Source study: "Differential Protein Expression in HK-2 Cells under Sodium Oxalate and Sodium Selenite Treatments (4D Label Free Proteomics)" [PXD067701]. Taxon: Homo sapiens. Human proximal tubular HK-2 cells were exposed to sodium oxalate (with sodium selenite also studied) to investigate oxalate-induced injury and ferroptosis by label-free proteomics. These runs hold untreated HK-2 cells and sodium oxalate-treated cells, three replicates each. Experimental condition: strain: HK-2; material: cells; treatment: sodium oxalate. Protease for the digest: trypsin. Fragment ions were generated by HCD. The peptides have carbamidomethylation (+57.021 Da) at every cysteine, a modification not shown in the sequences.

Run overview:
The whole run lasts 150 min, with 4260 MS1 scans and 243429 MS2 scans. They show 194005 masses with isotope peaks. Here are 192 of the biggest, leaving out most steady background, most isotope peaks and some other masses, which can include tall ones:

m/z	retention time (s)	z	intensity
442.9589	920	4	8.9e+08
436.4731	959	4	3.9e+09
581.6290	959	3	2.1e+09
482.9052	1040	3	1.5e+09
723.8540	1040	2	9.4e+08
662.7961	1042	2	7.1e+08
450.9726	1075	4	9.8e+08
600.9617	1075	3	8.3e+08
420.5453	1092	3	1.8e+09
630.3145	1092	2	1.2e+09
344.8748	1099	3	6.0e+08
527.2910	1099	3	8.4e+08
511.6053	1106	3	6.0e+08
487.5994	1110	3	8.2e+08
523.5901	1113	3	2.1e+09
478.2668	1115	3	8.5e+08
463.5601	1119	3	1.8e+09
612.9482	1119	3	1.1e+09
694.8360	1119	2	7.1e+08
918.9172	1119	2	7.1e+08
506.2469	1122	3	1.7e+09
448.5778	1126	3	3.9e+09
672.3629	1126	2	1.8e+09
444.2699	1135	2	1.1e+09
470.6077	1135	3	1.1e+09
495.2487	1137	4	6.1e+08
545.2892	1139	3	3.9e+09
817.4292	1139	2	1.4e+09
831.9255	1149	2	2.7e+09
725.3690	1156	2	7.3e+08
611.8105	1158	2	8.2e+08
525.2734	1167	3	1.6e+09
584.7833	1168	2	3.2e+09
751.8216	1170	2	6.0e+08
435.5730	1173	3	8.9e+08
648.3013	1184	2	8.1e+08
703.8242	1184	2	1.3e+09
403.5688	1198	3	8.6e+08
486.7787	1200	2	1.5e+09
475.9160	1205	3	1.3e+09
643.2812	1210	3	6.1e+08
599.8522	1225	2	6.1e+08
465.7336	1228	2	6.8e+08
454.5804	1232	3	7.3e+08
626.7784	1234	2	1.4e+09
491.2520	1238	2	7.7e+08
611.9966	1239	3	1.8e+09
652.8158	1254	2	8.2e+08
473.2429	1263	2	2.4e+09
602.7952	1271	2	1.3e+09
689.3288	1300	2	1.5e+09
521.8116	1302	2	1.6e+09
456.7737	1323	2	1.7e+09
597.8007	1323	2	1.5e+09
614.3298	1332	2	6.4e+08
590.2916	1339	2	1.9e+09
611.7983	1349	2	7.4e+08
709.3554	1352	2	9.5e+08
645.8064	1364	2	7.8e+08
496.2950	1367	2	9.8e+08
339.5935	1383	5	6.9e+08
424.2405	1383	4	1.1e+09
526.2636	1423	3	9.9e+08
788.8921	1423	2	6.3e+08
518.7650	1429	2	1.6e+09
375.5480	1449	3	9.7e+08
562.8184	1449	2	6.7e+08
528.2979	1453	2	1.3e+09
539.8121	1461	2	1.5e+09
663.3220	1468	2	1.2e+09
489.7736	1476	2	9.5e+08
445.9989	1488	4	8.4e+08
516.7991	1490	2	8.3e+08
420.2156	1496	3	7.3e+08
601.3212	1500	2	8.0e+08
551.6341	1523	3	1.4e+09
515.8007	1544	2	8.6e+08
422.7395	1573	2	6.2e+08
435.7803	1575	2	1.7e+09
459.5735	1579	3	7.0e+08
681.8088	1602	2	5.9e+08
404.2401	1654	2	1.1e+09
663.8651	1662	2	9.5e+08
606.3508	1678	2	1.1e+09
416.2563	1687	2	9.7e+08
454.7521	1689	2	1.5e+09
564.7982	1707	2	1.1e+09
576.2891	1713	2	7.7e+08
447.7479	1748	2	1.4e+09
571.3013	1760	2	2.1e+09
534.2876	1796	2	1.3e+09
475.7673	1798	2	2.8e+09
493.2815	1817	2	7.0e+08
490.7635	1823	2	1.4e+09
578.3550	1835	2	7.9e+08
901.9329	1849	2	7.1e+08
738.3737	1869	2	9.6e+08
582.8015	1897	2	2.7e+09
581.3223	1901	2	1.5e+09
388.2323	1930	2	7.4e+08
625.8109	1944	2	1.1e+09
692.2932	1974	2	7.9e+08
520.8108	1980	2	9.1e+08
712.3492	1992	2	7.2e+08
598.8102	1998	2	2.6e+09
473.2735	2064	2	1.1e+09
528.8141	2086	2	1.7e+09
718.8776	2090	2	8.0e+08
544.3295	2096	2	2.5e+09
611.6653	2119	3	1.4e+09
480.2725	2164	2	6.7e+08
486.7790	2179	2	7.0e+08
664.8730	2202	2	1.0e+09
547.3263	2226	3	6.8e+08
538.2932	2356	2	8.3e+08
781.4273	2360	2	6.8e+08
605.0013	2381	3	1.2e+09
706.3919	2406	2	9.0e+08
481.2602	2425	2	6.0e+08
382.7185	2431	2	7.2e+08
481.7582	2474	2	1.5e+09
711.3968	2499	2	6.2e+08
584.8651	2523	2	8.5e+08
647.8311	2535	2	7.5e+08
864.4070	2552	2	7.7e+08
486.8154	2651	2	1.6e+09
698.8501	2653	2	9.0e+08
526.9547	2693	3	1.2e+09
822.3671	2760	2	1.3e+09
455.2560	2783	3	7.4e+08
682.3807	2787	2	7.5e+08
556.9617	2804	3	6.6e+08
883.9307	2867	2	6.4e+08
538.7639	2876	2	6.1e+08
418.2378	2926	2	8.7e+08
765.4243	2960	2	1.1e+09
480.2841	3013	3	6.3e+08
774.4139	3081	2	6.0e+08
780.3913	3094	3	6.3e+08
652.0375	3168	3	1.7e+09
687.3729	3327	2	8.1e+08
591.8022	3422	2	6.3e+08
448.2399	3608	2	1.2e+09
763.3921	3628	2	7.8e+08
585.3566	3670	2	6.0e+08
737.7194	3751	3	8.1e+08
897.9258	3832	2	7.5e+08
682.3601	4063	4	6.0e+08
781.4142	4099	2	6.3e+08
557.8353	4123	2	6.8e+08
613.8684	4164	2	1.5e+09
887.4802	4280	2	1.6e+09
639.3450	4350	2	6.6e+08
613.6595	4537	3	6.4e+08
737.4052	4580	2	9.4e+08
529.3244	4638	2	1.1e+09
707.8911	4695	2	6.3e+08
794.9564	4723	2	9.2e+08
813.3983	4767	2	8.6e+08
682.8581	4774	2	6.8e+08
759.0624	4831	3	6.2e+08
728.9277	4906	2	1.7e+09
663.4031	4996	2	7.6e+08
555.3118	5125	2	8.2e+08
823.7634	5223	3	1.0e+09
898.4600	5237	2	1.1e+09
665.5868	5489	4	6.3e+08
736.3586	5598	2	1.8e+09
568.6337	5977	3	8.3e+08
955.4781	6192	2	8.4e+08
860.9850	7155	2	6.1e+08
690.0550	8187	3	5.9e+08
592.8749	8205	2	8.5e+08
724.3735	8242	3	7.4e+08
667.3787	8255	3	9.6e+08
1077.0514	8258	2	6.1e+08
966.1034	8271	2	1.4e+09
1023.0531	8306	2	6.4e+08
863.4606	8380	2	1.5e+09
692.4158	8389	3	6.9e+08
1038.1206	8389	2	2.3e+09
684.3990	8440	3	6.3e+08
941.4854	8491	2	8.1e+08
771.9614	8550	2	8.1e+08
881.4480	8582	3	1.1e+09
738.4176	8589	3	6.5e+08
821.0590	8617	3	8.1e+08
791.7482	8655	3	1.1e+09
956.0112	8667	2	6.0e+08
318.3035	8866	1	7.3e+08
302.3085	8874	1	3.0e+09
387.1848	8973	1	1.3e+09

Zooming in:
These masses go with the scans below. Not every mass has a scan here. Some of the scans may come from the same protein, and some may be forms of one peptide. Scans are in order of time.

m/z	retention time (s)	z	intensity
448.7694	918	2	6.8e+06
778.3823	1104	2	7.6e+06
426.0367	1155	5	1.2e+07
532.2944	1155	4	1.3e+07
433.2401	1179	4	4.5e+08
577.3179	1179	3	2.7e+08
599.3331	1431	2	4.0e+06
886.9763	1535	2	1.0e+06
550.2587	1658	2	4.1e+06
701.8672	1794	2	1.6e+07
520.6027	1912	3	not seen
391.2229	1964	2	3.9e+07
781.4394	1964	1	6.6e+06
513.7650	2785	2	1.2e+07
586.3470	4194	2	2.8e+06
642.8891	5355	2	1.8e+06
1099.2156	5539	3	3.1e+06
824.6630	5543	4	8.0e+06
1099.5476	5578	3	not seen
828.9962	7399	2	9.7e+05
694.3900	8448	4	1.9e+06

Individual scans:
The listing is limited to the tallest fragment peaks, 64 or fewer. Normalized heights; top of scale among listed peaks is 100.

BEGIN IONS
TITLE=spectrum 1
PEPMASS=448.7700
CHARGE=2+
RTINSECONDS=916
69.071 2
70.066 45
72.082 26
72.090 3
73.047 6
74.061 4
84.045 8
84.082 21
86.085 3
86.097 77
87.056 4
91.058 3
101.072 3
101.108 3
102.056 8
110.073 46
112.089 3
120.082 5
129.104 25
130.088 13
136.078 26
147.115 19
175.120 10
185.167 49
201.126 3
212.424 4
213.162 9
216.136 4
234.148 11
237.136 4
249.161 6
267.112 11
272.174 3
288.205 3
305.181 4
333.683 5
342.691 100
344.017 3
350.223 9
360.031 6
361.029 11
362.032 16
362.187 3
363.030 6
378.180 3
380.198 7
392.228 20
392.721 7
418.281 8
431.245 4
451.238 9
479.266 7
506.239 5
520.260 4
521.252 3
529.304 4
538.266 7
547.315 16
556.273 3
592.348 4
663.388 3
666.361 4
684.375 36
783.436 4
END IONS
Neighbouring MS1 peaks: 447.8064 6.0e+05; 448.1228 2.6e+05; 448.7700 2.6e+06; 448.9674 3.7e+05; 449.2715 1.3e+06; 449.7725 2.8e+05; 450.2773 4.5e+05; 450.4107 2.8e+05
Fragment ions: {"y1": 147.115, "y2": 234.148, "y5": 547.315, "y6": 684.375, "y6++": 342.691, "y7": 783.436, "y7++": 392.228, "b2": 213.162, "b3": 350.223, "b4": 479.266, "b6": 663.388, "y1-H2O": 129.104, "y1-NH3": 130.088, "y2-H2O": 216.136, "y4-NH3++": 201.126, "y5-H2O": 529.304, "y6-H2O": 666.361, "y6-H2O++": 333.683, "a2": 185.167, "internal-VH": 237.136, "internal-HE": 267.112, "internal-HEAL": 451.238, "immonium V": 72.082, "immonium E-H2O": 84.045, "immonium K-NH3": 84.082, "immonium L/I": 86.097, "immonium K": 101.108, "immonium E": 102.056, "immonium H": 110.073}
Leading candidate: LVHEALSK
Confidence: likely
Close rivals: LVEHALSK (unlikely)
The order of two neighbouring residues is in doubt.

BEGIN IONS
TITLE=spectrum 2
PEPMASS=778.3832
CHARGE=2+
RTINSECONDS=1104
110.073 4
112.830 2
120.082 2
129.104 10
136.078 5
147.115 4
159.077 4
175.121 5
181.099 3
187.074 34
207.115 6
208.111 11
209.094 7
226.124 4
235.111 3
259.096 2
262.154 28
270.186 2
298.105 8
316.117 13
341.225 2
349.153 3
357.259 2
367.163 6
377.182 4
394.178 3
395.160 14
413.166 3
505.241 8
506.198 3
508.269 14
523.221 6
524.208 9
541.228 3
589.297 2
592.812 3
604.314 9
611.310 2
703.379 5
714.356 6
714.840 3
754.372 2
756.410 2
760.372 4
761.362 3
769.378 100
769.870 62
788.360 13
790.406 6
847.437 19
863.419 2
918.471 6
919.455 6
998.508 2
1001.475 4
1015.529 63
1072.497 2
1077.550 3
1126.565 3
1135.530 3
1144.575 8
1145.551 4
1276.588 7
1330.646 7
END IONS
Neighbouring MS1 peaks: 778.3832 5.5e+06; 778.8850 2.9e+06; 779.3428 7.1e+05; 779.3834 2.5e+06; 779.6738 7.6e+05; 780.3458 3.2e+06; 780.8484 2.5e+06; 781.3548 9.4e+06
Fragment ions: {"y1": 175.121, "y2": 262.154, "y3": 377.182, "y4": 505.241, "y5": 604.314, "y6": 703.379, "y7": 790.406, "y8": 847.437, "y9": 918.471, "y10": 1015.529, "y10++": 508.269, "y11": 1144.575, "y13": 1330.646, "y14++": 714.356, "b2": 226.124, "b5": 541.228, "y10-NH3": 998.508, "y11-H2O": 1126.565, "b2-H2O": 208.111, "b2-NH3": 209.094, "b4-H2O": 394.178, "b4-NH3": 395.160, "b5-H2O": 523.221, "b5-NH3": 524.208, "b13-H2O": 1276.588, "precursor-H2O++": 769.378, "precursor-NH3++": 769.870, "internal-GE-CO": 159.077, "internal-GE": 187.074, "internal-EE": 259.096, "internal-GEE-H2O": 298.105, "internal-GEE": 316.117}
Leading candidate: QPGEEPAGSVVQDSR
Confidence: confident
Source protein: Ubiquitin carboxyl-terminal hydrolase isozyme L5 (UCHL5, Q9Y5K5)

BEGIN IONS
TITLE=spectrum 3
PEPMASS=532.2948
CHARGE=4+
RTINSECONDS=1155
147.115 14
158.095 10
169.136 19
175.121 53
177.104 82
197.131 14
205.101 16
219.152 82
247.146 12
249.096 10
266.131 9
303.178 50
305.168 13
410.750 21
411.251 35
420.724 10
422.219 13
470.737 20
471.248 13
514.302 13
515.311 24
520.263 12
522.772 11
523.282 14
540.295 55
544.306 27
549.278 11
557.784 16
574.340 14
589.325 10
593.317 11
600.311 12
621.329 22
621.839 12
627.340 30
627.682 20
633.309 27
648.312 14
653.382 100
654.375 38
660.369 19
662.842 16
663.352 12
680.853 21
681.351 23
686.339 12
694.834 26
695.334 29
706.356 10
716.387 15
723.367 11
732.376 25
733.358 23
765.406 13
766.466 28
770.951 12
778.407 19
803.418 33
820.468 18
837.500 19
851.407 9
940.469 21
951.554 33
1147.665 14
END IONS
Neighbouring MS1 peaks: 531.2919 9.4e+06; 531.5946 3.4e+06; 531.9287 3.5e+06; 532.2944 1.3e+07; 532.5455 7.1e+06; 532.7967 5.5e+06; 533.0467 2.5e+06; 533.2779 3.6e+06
Fragment ions: {"y1": 175.121, "y3": 411.251, "y4": 540.295, "y5": 653.382, "y6": 766.466, "y7": 837.500, "y8": 951.554, "y10": 1147.665, "y10++": 574.340, "y13++": 770.951, "y13+++": 514.302, "y16+++": 627.340, "y17+++": 660.369, "b2": 247.146, "b12++": 680.853, "y1-NH3": 158.095, "y7-NH3": 820.468, "y7-NH3++": 410.750, "a2": 219.152, "b12++ isotope": 681.351}
Leading candidate: FVDSHHQKPVNAIIEHVR
Confidence: confident
Source protein: Staphylococcal nuclease domain-containing protein 1 (SND1, Q7KZF4)

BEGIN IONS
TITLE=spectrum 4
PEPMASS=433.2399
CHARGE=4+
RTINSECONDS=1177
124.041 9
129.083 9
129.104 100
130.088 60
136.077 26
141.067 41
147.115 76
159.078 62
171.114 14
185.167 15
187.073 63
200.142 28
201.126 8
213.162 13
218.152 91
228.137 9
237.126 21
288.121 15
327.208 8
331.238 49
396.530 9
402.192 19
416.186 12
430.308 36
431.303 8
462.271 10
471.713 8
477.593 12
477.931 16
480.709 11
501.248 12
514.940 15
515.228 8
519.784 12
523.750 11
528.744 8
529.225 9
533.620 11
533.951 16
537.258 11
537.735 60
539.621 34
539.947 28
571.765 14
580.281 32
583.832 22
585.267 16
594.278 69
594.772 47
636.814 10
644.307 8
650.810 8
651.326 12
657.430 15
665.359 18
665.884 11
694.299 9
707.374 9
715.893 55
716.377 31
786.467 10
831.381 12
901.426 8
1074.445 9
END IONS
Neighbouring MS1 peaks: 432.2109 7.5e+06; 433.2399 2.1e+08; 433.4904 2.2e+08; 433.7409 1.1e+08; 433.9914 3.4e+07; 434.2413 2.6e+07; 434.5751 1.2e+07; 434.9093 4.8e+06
Fragment ions: {"y1": 147.115, "y2": 218.152, "y3": 331.238, "y4": 430.308, "y6": 657.430, "y7": 786.467, "y8++": 462.271, "y9++": 519.784, "y10++": 583.832, "y11++": 665.359, "y12++": 715.893, "y12+++": 477.593, "y14+++": 539.621, "b2": 171.114, "b9++": 537.258, "b10++": 594.278, "b11++": 650.810, "y1-H2O": 129.104, "y1-NH3": 130.088, "y2-H2O": 200.142, "y2-NH3": 201.126, "y12-NH3++": 707.374, "b9-NH3++": 528.744, "b10-H2O++": 585.267, "internal-GE-CO": 159.078, "internal-IV-CO": 185.167, "internal-GE": 187.073, "internal-IV": 213.162, "internal-NI": 228.137, "internal-GET": 288.121, "internal-NIV": 327.208, "immonium Y": 136.077, "y12+++ isotope": 477.931}
Leading candidate: LGETYKDHENIVIAK
Confidence: confident
Source protein: Protein disulfide-isomerase (P4HB, P07237)

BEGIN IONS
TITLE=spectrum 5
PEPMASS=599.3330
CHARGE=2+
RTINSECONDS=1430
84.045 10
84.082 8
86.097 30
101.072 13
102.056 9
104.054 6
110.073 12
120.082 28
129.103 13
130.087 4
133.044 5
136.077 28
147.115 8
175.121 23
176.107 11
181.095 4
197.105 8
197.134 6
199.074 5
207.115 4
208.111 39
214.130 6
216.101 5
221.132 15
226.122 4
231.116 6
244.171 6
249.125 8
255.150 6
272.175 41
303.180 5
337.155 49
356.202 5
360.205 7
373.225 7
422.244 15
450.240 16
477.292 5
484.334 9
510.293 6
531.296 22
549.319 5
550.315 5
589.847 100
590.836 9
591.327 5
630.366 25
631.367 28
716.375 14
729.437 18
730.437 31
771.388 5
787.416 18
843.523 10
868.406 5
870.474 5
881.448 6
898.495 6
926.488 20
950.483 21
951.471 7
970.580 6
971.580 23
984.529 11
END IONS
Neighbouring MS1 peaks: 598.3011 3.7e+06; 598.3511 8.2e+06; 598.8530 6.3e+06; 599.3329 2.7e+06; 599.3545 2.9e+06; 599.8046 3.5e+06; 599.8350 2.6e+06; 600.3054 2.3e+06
Fragment ions: {"y1": 175.121, "y2": 272.175, "y8": 984.529, "b2": 214.130, "b8": 926.488, "y2-NH3": 255.150, "b2-NH3": 197.105, "a8": 898.495, "immonium E-H2O": 84.045, "immonium L/I": 86.097, "immonium E": 102.056, "immonium M": 104.054}
Leading candidate: GRPLEMIEPR
Confidence: possible
Source protein: Small ribosomal subunit protein uS9 (RPS16, P62249), if the peptide is right

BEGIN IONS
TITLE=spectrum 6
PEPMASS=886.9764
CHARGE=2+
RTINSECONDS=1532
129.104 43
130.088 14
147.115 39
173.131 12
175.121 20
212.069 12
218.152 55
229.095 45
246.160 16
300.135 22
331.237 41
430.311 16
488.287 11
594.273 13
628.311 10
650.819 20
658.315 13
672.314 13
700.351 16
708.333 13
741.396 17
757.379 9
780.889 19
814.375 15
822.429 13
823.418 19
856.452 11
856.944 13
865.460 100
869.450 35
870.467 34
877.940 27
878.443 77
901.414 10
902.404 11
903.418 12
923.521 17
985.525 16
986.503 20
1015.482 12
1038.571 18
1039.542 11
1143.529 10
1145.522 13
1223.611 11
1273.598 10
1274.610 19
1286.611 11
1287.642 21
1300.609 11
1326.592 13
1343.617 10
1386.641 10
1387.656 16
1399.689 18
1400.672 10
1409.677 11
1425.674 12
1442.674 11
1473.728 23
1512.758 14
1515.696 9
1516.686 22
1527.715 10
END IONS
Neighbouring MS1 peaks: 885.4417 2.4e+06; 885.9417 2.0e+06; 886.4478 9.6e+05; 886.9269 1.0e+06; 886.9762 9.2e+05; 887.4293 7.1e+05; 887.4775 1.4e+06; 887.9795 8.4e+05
Fragment ions: {"y1": 147.115, "y2": 218.152, "y3": 331.237, "y4": 430.311, "y8": 923.521, "y9": 1038.571, "b11": 1343.617, "b11++": 672.314, "b12": 1442.674, "y1-H2O": 129.104, "y1-NH3": 130.088, "b11-NH3": 1326.592, "b12-NH3": 1425.674, "precursor-H2O++": 877.940, "precursor-NH3++": 878.443}
Leading candidate: LGETYK[Carbamyl]DHENIVIAK
Confidence: unlikely
Source protein: Protein disulfide-isomerase (P4HB, P07237), if the peptide is right

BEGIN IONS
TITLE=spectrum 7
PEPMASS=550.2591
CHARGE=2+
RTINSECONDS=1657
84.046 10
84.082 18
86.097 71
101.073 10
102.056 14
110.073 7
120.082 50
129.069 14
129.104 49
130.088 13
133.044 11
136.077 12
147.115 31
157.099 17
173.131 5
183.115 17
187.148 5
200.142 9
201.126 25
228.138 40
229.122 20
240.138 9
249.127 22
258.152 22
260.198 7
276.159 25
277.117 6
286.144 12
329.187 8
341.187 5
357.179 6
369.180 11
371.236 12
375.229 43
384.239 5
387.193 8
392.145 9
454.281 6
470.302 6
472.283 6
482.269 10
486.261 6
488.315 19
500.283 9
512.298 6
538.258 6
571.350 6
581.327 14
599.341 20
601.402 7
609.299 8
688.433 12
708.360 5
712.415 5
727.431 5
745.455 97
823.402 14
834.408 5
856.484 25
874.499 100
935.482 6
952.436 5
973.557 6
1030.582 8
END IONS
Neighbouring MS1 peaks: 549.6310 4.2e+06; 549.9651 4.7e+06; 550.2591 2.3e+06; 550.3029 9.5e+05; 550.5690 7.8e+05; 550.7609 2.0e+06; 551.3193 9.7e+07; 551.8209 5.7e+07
Fragment ions: {"y1": 147.115, "y2": 276.159, "y4": 538.258, "y5": 609.299, "y6": 708.360, "y7": 823.402, "y8": 952.436, "b2": 277.117, "b3": 392.145, "y1-H2O": 129.104, "y1-NH3": 130.088, "y2-H2O": 258.152, "a2": 249.127, "immonium E-H2O": 84.046, "immonium K-NH3": 84.082, "immonium E": 102.056, "immonium F": 120.082}
Leading candidate: FEDVAFDEK
Confidence: probable
Source protein: Protein disulfide-isomerase (P4HB, P07237)

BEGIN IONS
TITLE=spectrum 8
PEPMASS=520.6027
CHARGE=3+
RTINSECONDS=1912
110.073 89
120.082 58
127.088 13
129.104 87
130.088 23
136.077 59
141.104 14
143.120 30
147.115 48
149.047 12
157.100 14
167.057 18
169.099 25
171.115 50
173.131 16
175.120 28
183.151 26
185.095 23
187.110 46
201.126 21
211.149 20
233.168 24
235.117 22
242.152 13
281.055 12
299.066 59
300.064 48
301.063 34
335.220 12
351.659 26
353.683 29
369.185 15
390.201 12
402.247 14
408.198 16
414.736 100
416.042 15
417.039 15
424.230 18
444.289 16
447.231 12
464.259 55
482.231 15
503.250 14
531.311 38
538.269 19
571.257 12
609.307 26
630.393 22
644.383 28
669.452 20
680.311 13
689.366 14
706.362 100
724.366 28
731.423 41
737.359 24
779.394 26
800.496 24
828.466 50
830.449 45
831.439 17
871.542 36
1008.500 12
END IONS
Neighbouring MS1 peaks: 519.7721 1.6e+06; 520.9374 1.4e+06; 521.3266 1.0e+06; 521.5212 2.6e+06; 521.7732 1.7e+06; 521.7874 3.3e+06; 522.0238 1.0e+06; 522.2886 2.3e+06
Fragment ions: {"y1": 175.120, "y4": 538.269, "y5": 609.307, "y6": 706.362, "y6++": 353.683, "b2": 169.099, "b5": 424.230, "b8-H2O": 737.359, "a2": 141.104, "immonium F": 120.082}
Leading candidate: PASPATETVPAFSER
Confidence: probable
Source protein: Staphylococcal nuclease domain-containing protein 1 (SND1, Q7KZF4)

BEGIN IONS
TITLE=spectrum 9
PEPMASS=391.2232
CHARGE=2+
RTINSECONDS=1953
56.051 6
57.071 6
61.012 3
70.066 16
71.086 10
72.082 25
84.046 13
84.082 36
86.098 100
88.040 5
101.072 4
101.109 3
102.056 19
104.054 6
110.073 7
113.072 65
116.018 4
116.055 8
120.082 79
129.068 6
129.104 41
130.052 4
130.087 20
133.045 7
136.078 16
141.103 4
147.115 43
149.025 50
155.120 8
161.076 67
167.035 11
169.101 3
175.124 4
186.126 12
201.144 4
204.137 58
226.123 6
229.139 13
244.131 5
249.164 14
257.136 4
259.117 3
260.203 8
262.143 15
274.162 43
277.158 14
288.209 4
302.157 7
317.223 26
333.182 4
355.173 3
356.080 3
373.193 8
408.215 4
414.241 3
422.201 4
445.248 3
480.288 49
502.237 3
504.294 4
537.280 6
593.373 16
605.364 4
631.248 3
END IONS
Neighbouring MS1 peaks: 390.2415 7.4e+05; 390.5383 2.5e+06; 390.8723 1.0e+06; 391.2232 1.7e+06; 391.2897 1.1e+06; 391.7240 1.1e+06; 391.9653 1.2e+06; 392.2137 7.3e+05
Fragment ions: {"y1": 147.115, "y2": 204.137, "y3": 317.223, "y4": 480.288, "y5": 593.373, "b3": 302.157, "y1-H2O": 129.104, "y1-NH3": 130.087, "y2-H2O": 186.126, "a2": 161.076, "a3": 274.162, "internal-IY-CO": 249.164, "internal-IY": 277.158, "immonium K-NH3": 84.082, "immonium L/I": 86.098, "immonium K": 101.109, "immonium M": 104.054, "immonium Y": 136.078}
Leading candidate: GMIYLGK
Confidence: confident
Source protein: Staphylococcal nuclease domain-containing protein 1 (SND1, Q7KZF4)

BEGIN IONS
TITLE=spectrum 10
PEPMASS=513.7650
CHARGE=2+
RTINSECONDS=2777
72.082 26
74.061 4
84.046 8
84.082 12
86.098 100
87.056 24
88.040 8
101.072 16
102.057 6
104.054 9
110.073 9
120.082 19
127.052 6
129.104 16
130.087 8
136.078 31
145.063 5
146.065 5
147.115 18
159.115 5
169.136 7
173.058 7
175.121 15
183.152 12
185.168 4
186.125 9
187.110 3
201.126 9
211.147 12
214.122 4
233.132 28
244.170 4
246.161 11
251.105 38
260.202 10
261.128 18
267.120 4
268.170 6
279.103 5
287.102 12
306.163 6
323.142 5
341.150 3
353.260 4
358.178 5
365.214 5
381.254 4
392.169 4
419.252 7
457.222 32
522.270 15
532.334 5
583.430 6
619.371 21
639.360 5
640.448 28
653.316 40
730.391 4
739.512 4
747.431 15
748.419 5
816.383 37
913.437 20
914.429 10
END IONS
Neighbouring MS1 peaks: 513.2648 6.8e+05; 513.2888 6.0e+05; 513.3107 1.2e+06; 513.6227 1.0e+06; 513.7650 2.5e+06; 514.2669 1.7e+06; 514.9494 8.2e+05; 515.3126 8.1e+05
Fragment ions: {"y1": 175.121, "y2": 246.161, "y4": 522.270, "y5": 653.316, "y6": 816.383, "y7": 913.437, "y7++": 457.222, "b2": 211.147, "y3-NH3": 358.178, "a2": 183.152, "internal-PY-CO": 233.132, "internal-PY": 261.128, "internal-PYM": 392.169, "immonium E-H2O": 84.046, "immonium L/I": 86.098, "immonium E": 102.057, "immonium M": 104.054, "immonium F": 120.082, "immonium Y": 136.078}
Leading candidate: IPYMFEAR
Confidence: confident
Source protein: Staphylococcal nuclease domain-containing protein 1 (SND1, Q7KZF4)

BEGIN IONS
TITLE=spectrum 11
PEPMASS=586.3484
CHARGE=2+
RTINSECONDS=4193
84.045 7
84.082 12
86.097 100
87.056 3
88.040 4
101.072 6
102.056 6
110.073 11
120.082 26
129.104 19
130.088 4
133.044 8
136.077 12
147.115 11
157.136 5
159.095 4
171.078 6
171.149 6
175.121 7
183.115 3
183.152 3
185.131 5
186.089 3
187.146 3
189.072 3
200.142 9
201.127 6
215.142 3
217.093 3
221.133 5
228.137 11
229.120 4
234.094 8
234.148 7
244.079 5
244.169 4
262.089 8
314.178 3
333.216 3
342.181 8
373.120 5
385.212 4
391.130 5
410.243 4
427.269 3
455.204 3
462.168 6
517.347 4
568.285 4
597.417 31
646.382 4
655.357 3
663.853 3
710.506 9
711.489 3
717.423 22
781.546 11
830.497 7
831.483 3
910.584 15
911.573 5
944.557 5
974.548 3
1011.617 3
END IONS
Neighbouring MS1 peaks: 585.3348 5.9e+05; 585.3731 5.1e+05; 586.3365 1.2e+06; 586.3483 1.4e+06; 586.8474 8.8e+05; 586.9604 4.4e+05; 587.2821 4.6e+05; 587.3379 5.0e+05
Fragment ions: {"y1": 147.115, "y2": 234.148, "y3": 333.216, "y6": 646.382, "y7": 717.423, "y9": 944.557, "b3": 228.137, "b4": 342.181, "y1-H2O": 129.104, "y1-NH3": 130.088, "a2": 87.056, "a3": 200.142, "internal-IAEA": 385.212, "immonium E-H2O": 84.045, "immonium K-NH3": 84.082, "immonium L/I": 86.097, "immonium E": 102.056}
Leading candidate: GGINIAEALVSK
Confidence: confident
Source protein: Staphylococcal nuclease domain-containing protein 1 (SND1, Q7KZF4)

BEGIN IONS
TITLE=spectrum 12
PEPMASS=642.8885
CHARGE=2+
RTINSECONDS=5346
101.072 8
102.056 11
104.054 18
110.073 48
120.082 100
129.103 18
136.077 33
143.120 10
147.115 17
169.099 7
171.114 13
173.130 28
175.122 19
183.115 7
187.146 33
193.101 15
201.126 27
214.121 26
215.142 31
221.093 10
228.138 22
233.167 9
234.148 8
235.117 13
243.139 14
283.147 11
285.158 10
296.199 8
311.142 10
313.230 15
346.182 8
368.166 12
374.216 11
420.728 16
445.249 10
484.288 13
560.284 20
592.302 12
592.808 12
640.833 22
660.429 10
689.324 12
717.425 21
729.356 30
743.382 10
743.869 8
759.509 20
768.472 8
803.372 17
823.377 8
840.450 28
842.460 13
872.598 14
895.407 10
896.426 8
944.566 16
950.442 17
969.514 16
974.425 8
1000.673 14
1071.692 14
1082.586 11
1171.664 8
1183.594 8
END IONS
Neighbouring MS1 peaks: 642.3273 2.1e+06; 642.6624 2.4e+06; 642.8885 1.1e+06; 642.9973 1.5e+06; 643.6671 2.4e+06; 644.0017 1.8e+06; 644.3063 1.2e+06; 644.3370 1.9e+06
Compared with scan 11, this peptide measures about 113.08 Da heavier. Shared peaks include that scan's y1, y2 and y7.
Fragment ions: {"y1": 147.115, "y2": 234.148, "y7": 717.425, "b2": 171.114, "b3": 228.138, "y1-H2O": 129.103, "a2": 143.120, "immonium E": 102.056}
Leading candidate: IGGINIAEALVSK
Confidence: probable
Source protein: Staphylococcal nuclease domain-containing protein 1 (SND1, Q7KZF4)

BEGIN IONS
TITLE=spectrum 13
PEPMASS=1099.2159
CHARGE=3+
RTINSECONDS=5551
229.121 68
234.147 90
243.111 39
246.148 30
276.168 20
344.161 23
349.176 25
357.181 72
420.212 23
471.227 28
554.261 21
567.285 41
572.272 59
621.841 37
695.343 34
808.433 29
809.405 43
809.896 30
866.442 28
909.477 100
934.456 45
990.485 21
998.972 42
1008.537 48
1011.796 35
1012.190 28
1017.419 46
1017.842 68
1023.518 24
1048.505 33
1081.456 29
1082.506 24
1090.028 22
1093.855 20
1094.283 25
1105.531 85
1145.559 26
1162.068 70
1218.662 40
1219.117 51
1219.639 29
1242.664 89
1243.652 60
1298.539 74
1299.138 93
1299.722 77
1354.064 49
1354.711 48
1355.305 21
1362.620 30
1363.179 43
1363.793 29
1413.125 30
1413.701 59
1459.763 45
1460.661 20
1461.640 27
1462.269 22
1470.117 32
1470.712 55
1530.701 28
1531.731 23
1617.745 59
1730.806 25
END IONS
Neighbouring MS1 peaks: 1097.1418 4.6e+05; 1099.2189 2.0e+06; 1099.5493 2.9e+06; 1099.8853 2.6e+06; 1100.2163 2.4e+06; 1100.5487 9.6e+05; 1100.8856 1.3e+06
Fragment ions: {"y2": 234.147, "y3": 349.176, "y4": 420.212, "y5": 567.285, "y6": 695.343, "y7": 808.433, "y8": 909.477, "y9": 1008.537, "y11": 1242.664, "y11++": 621.841, "y15": 1617.745, "y15++": 809.405, "y17++": 934.456, "y18++": 998.972, "y19++": 1048.505, "y20++": 1105.531, "y21++": 1162.068, "b2": 229.121, "b3": 357.181, "b4": 471.227, "b5": 572.272, "b27++": 1531.731, "y18-NH3++": 990.485, "b5-H2O": 554.261, "internal-QN": 243.111, "internal-QNT": 344.161}
Leading candidate: DIQNTQCLLNVEHLSAGCPHVTLQFADSK
Confidence: confident
Source protein: Staphylococcal nuclease domain-containing protein 1 (SND1, Q7KZF4)

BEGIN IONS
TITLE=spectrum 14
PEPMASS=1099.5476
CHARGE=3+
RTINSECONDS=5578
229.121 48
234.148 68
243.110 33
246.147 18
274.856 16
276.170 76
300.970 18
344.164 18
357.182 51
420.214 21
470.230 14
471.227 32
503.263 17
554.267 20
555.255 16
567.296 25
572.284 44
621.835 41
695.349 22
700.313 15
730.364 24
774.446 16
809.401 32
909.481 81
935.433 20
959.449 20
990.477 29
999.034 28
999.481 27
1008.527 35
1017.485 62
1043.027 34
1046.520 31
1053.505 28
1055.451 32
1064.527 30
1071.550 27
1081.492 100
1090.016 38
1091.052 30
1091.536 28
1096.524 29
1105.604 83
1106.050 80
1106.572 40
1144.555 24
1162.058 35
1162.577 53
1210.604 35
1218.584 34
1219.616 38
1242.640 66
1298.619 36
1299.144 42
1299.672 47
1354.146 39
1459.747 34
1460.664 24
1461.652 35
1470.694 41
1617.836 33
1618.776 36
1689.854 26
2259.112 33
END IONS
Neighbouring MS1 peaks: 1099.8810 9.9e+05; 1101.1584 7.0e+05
Fragment ions: {"y2": 234.148, "y4": 420.214, "y5": 567.296, "y6": 695.349, "y8": 909.481, "y11": 1242.640, "y11++": 621.835, "y13++": 730.364, "y15++": 809.401, "y20++": 1106.050, "y21++": 1162.577, "y23++": 1299.144, "y26++": 1470.694, "b2": 229.121, "b3": 357.182, "b4": 471.227, "b5": 572.284, "y18-NH3++": 990.477, "y22-NH3++": 1210.604, "y24-H2O++": 1354.146, "b5-H2O": 554.267, "b5-NH3": 555.255, "internal-QNT": 344.164}
Leading candidate: DIQNTQCLLN[Deamidated]VEHLSAGCPHVTLQFADSK
Confidence: unlikely
Source protein: Staphylococcal nuclease domain-containing protein 1 (SND1, Q7KZF4), if the peptide is right

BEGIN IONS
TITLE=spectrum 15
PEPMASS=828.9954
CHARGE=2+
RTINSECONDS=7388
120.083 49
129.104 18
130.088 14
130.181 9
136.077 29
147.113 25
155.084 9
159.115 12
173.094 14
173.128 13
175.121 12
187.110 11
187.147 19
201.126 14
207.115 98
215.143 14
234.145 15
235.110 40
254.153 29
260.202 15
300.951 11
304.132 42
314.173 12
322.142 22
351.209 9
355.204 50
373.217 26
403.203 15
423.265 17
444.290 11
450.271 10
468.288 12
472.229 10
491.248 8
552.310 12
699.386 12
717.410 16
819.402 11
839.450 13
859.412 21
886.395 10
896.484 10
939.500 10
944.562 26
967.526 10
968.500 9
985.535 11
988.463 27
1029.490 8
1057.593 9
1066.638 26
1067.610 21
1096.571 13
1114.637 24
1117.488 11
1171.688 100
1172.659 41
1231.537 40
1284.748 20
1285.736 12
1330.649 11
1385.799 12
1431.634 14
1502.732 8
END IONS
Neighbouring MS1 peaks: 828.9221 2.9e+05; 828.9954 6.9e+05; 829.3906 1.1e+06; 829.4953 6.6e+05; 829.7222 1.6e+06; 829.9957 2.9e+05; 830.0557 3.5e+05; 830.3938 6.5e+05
Compared with scan 12, this peptide measures about 372.21 Da heavier. Shared peaks include scan 12's y1, y2 and y7.
Fragment ions: {"y1": 147.113, "y2": 234.145, "y7": 717.410, "y11": 1114.637, "y12": 1171.688, "y13": 1284.748, "y14": 1385.799, "b2": 173.094, "y1-H2O": 129.104, "y1-NH3": 130.088, "b2-H2O": 155.084, "b3-H2O": 254.153, "b4-H2O": 355.204, "b5-H2O": 468.288, "internal-IAE": 314.173}
Leading candidate: ATVTIGGINIAEALVSK
Confidence: confident
Source protein: Staphylococcal nuclease domain-containing protein 1 (SND1, Q7KZF4)

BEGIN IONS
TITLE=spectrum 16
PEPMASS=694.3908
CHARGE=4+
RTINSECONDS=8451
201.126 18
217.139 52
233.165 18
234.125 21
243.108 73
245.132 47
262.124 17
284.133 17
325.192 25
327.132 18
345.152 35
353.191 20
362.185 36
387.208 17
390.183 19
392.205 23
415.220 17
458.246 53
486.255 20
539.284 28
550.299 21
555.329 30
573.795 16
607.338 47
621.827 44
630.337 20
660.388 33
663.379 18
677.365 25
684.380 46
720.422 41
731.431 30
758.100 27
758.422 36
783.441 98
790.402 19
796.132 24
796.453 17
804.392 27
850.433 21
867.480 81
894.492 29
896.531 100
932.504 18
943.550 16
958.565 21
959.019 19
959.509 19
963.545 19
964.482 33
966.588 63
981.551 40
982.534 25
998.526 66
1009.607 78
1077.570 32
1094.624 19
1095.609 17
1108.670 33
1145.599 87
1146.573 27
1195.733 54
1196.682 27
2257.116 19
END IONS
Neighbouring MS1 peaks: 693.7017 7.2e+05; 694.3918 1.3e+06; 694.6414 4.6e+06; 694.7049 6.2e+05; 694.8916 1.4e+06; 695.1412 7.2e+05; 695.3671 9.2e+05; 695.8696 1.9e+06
Fragment ions: {"y5": 555.329, "y6": 684.380, "y7": 783.441, "y8": 896.531, "y9": 1009.607, "y10": 1108.670, "y11": 1195.733, "y21+++": 758.100, "b3": 243.108, "b4": 390.183, "b15++": 790.402, "y4-NH3++": 201.126, "a4": 362.185}
Leading candidate: AGNFIGWLHIDGANLSVLLVEHALSK
Confidence: probable
Source protein: Staphylococcal nuclease domain-containing protein 1 (SND1, Q7KZF4)

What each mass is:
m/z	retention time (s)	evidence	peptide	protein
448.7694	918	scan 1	LVHEALSK (uncertain)	-
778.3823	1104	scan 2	QPGEEPAGSVVQDSR	UCHL5
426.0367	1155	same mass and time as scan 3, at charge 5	FVDSHHQKPVNAIIEHVR	SND1
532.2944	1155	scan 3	FVDSHHQKPVNAIIEHVR	SND1
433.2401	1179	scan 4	LGETYKDHENIVIAK	P4HB
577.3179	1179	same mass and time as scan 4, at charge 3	LGETYKDHENIVIAK	P4HB
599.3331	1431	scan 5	GRPLEMIEPR (only a guess)	RPS16, if the peptide is right
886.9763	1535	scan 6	LGETYK[Carbamyl]DHENIVIAK (only a guess)	P4HB, if the peptide is right
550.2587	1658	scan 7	FEDVAFDEK	P4HB
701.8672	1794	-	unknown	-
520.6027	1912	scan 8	PASPATETVPAFSER	SND1
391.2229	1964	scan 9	GMIYLGK	SND1
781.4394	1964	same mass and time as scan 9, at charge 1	GMIYLGK	SND1
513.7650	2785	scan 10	IPYMFEAR	SND1
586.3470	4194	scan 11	GGINIAEALVSK	SND1
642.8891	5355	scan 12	IGGINIAEALVSK	SND1
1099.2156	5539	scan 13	DIQNTQCLLNVEHLSAGCPHVTLQFADSK	SND1
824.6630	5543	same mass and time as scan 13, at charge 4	DIQNTQCLLNVEHLSAGCPHVTLQFADSK	SND1
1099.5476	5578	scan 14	DIQNTQCLLN[Deamidated]VEHLSAGCPHVTLQFADSK (only a guess)	SND1, if the peptide is right
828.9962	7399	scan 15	ATVTIGGINIAEALVSK	SND1
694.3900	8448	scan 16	AGNFIGWLHIDGANLSVLLVEHALSK	SND1

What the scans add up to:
- Scans 3, 8, 9, 10, 11, 12, 13, 15 and 16: 9 peptides of Staphylococcal nuclease domain-containing protein 1 (SND1, Q7KZF4). These scans cover residues 110-116, 186-203, 396-403, 424-438, 441-457, 604-629 and 820-848 of its 910 residues. Scan 14 may belong here too.
- Scans 4 and 7: 2 peptides of Protein disulfide-isomerase (P4HB, P07237). These scans cover residues 377-385 and 410-424 of its 508 residues. Scan 6 may belong here too.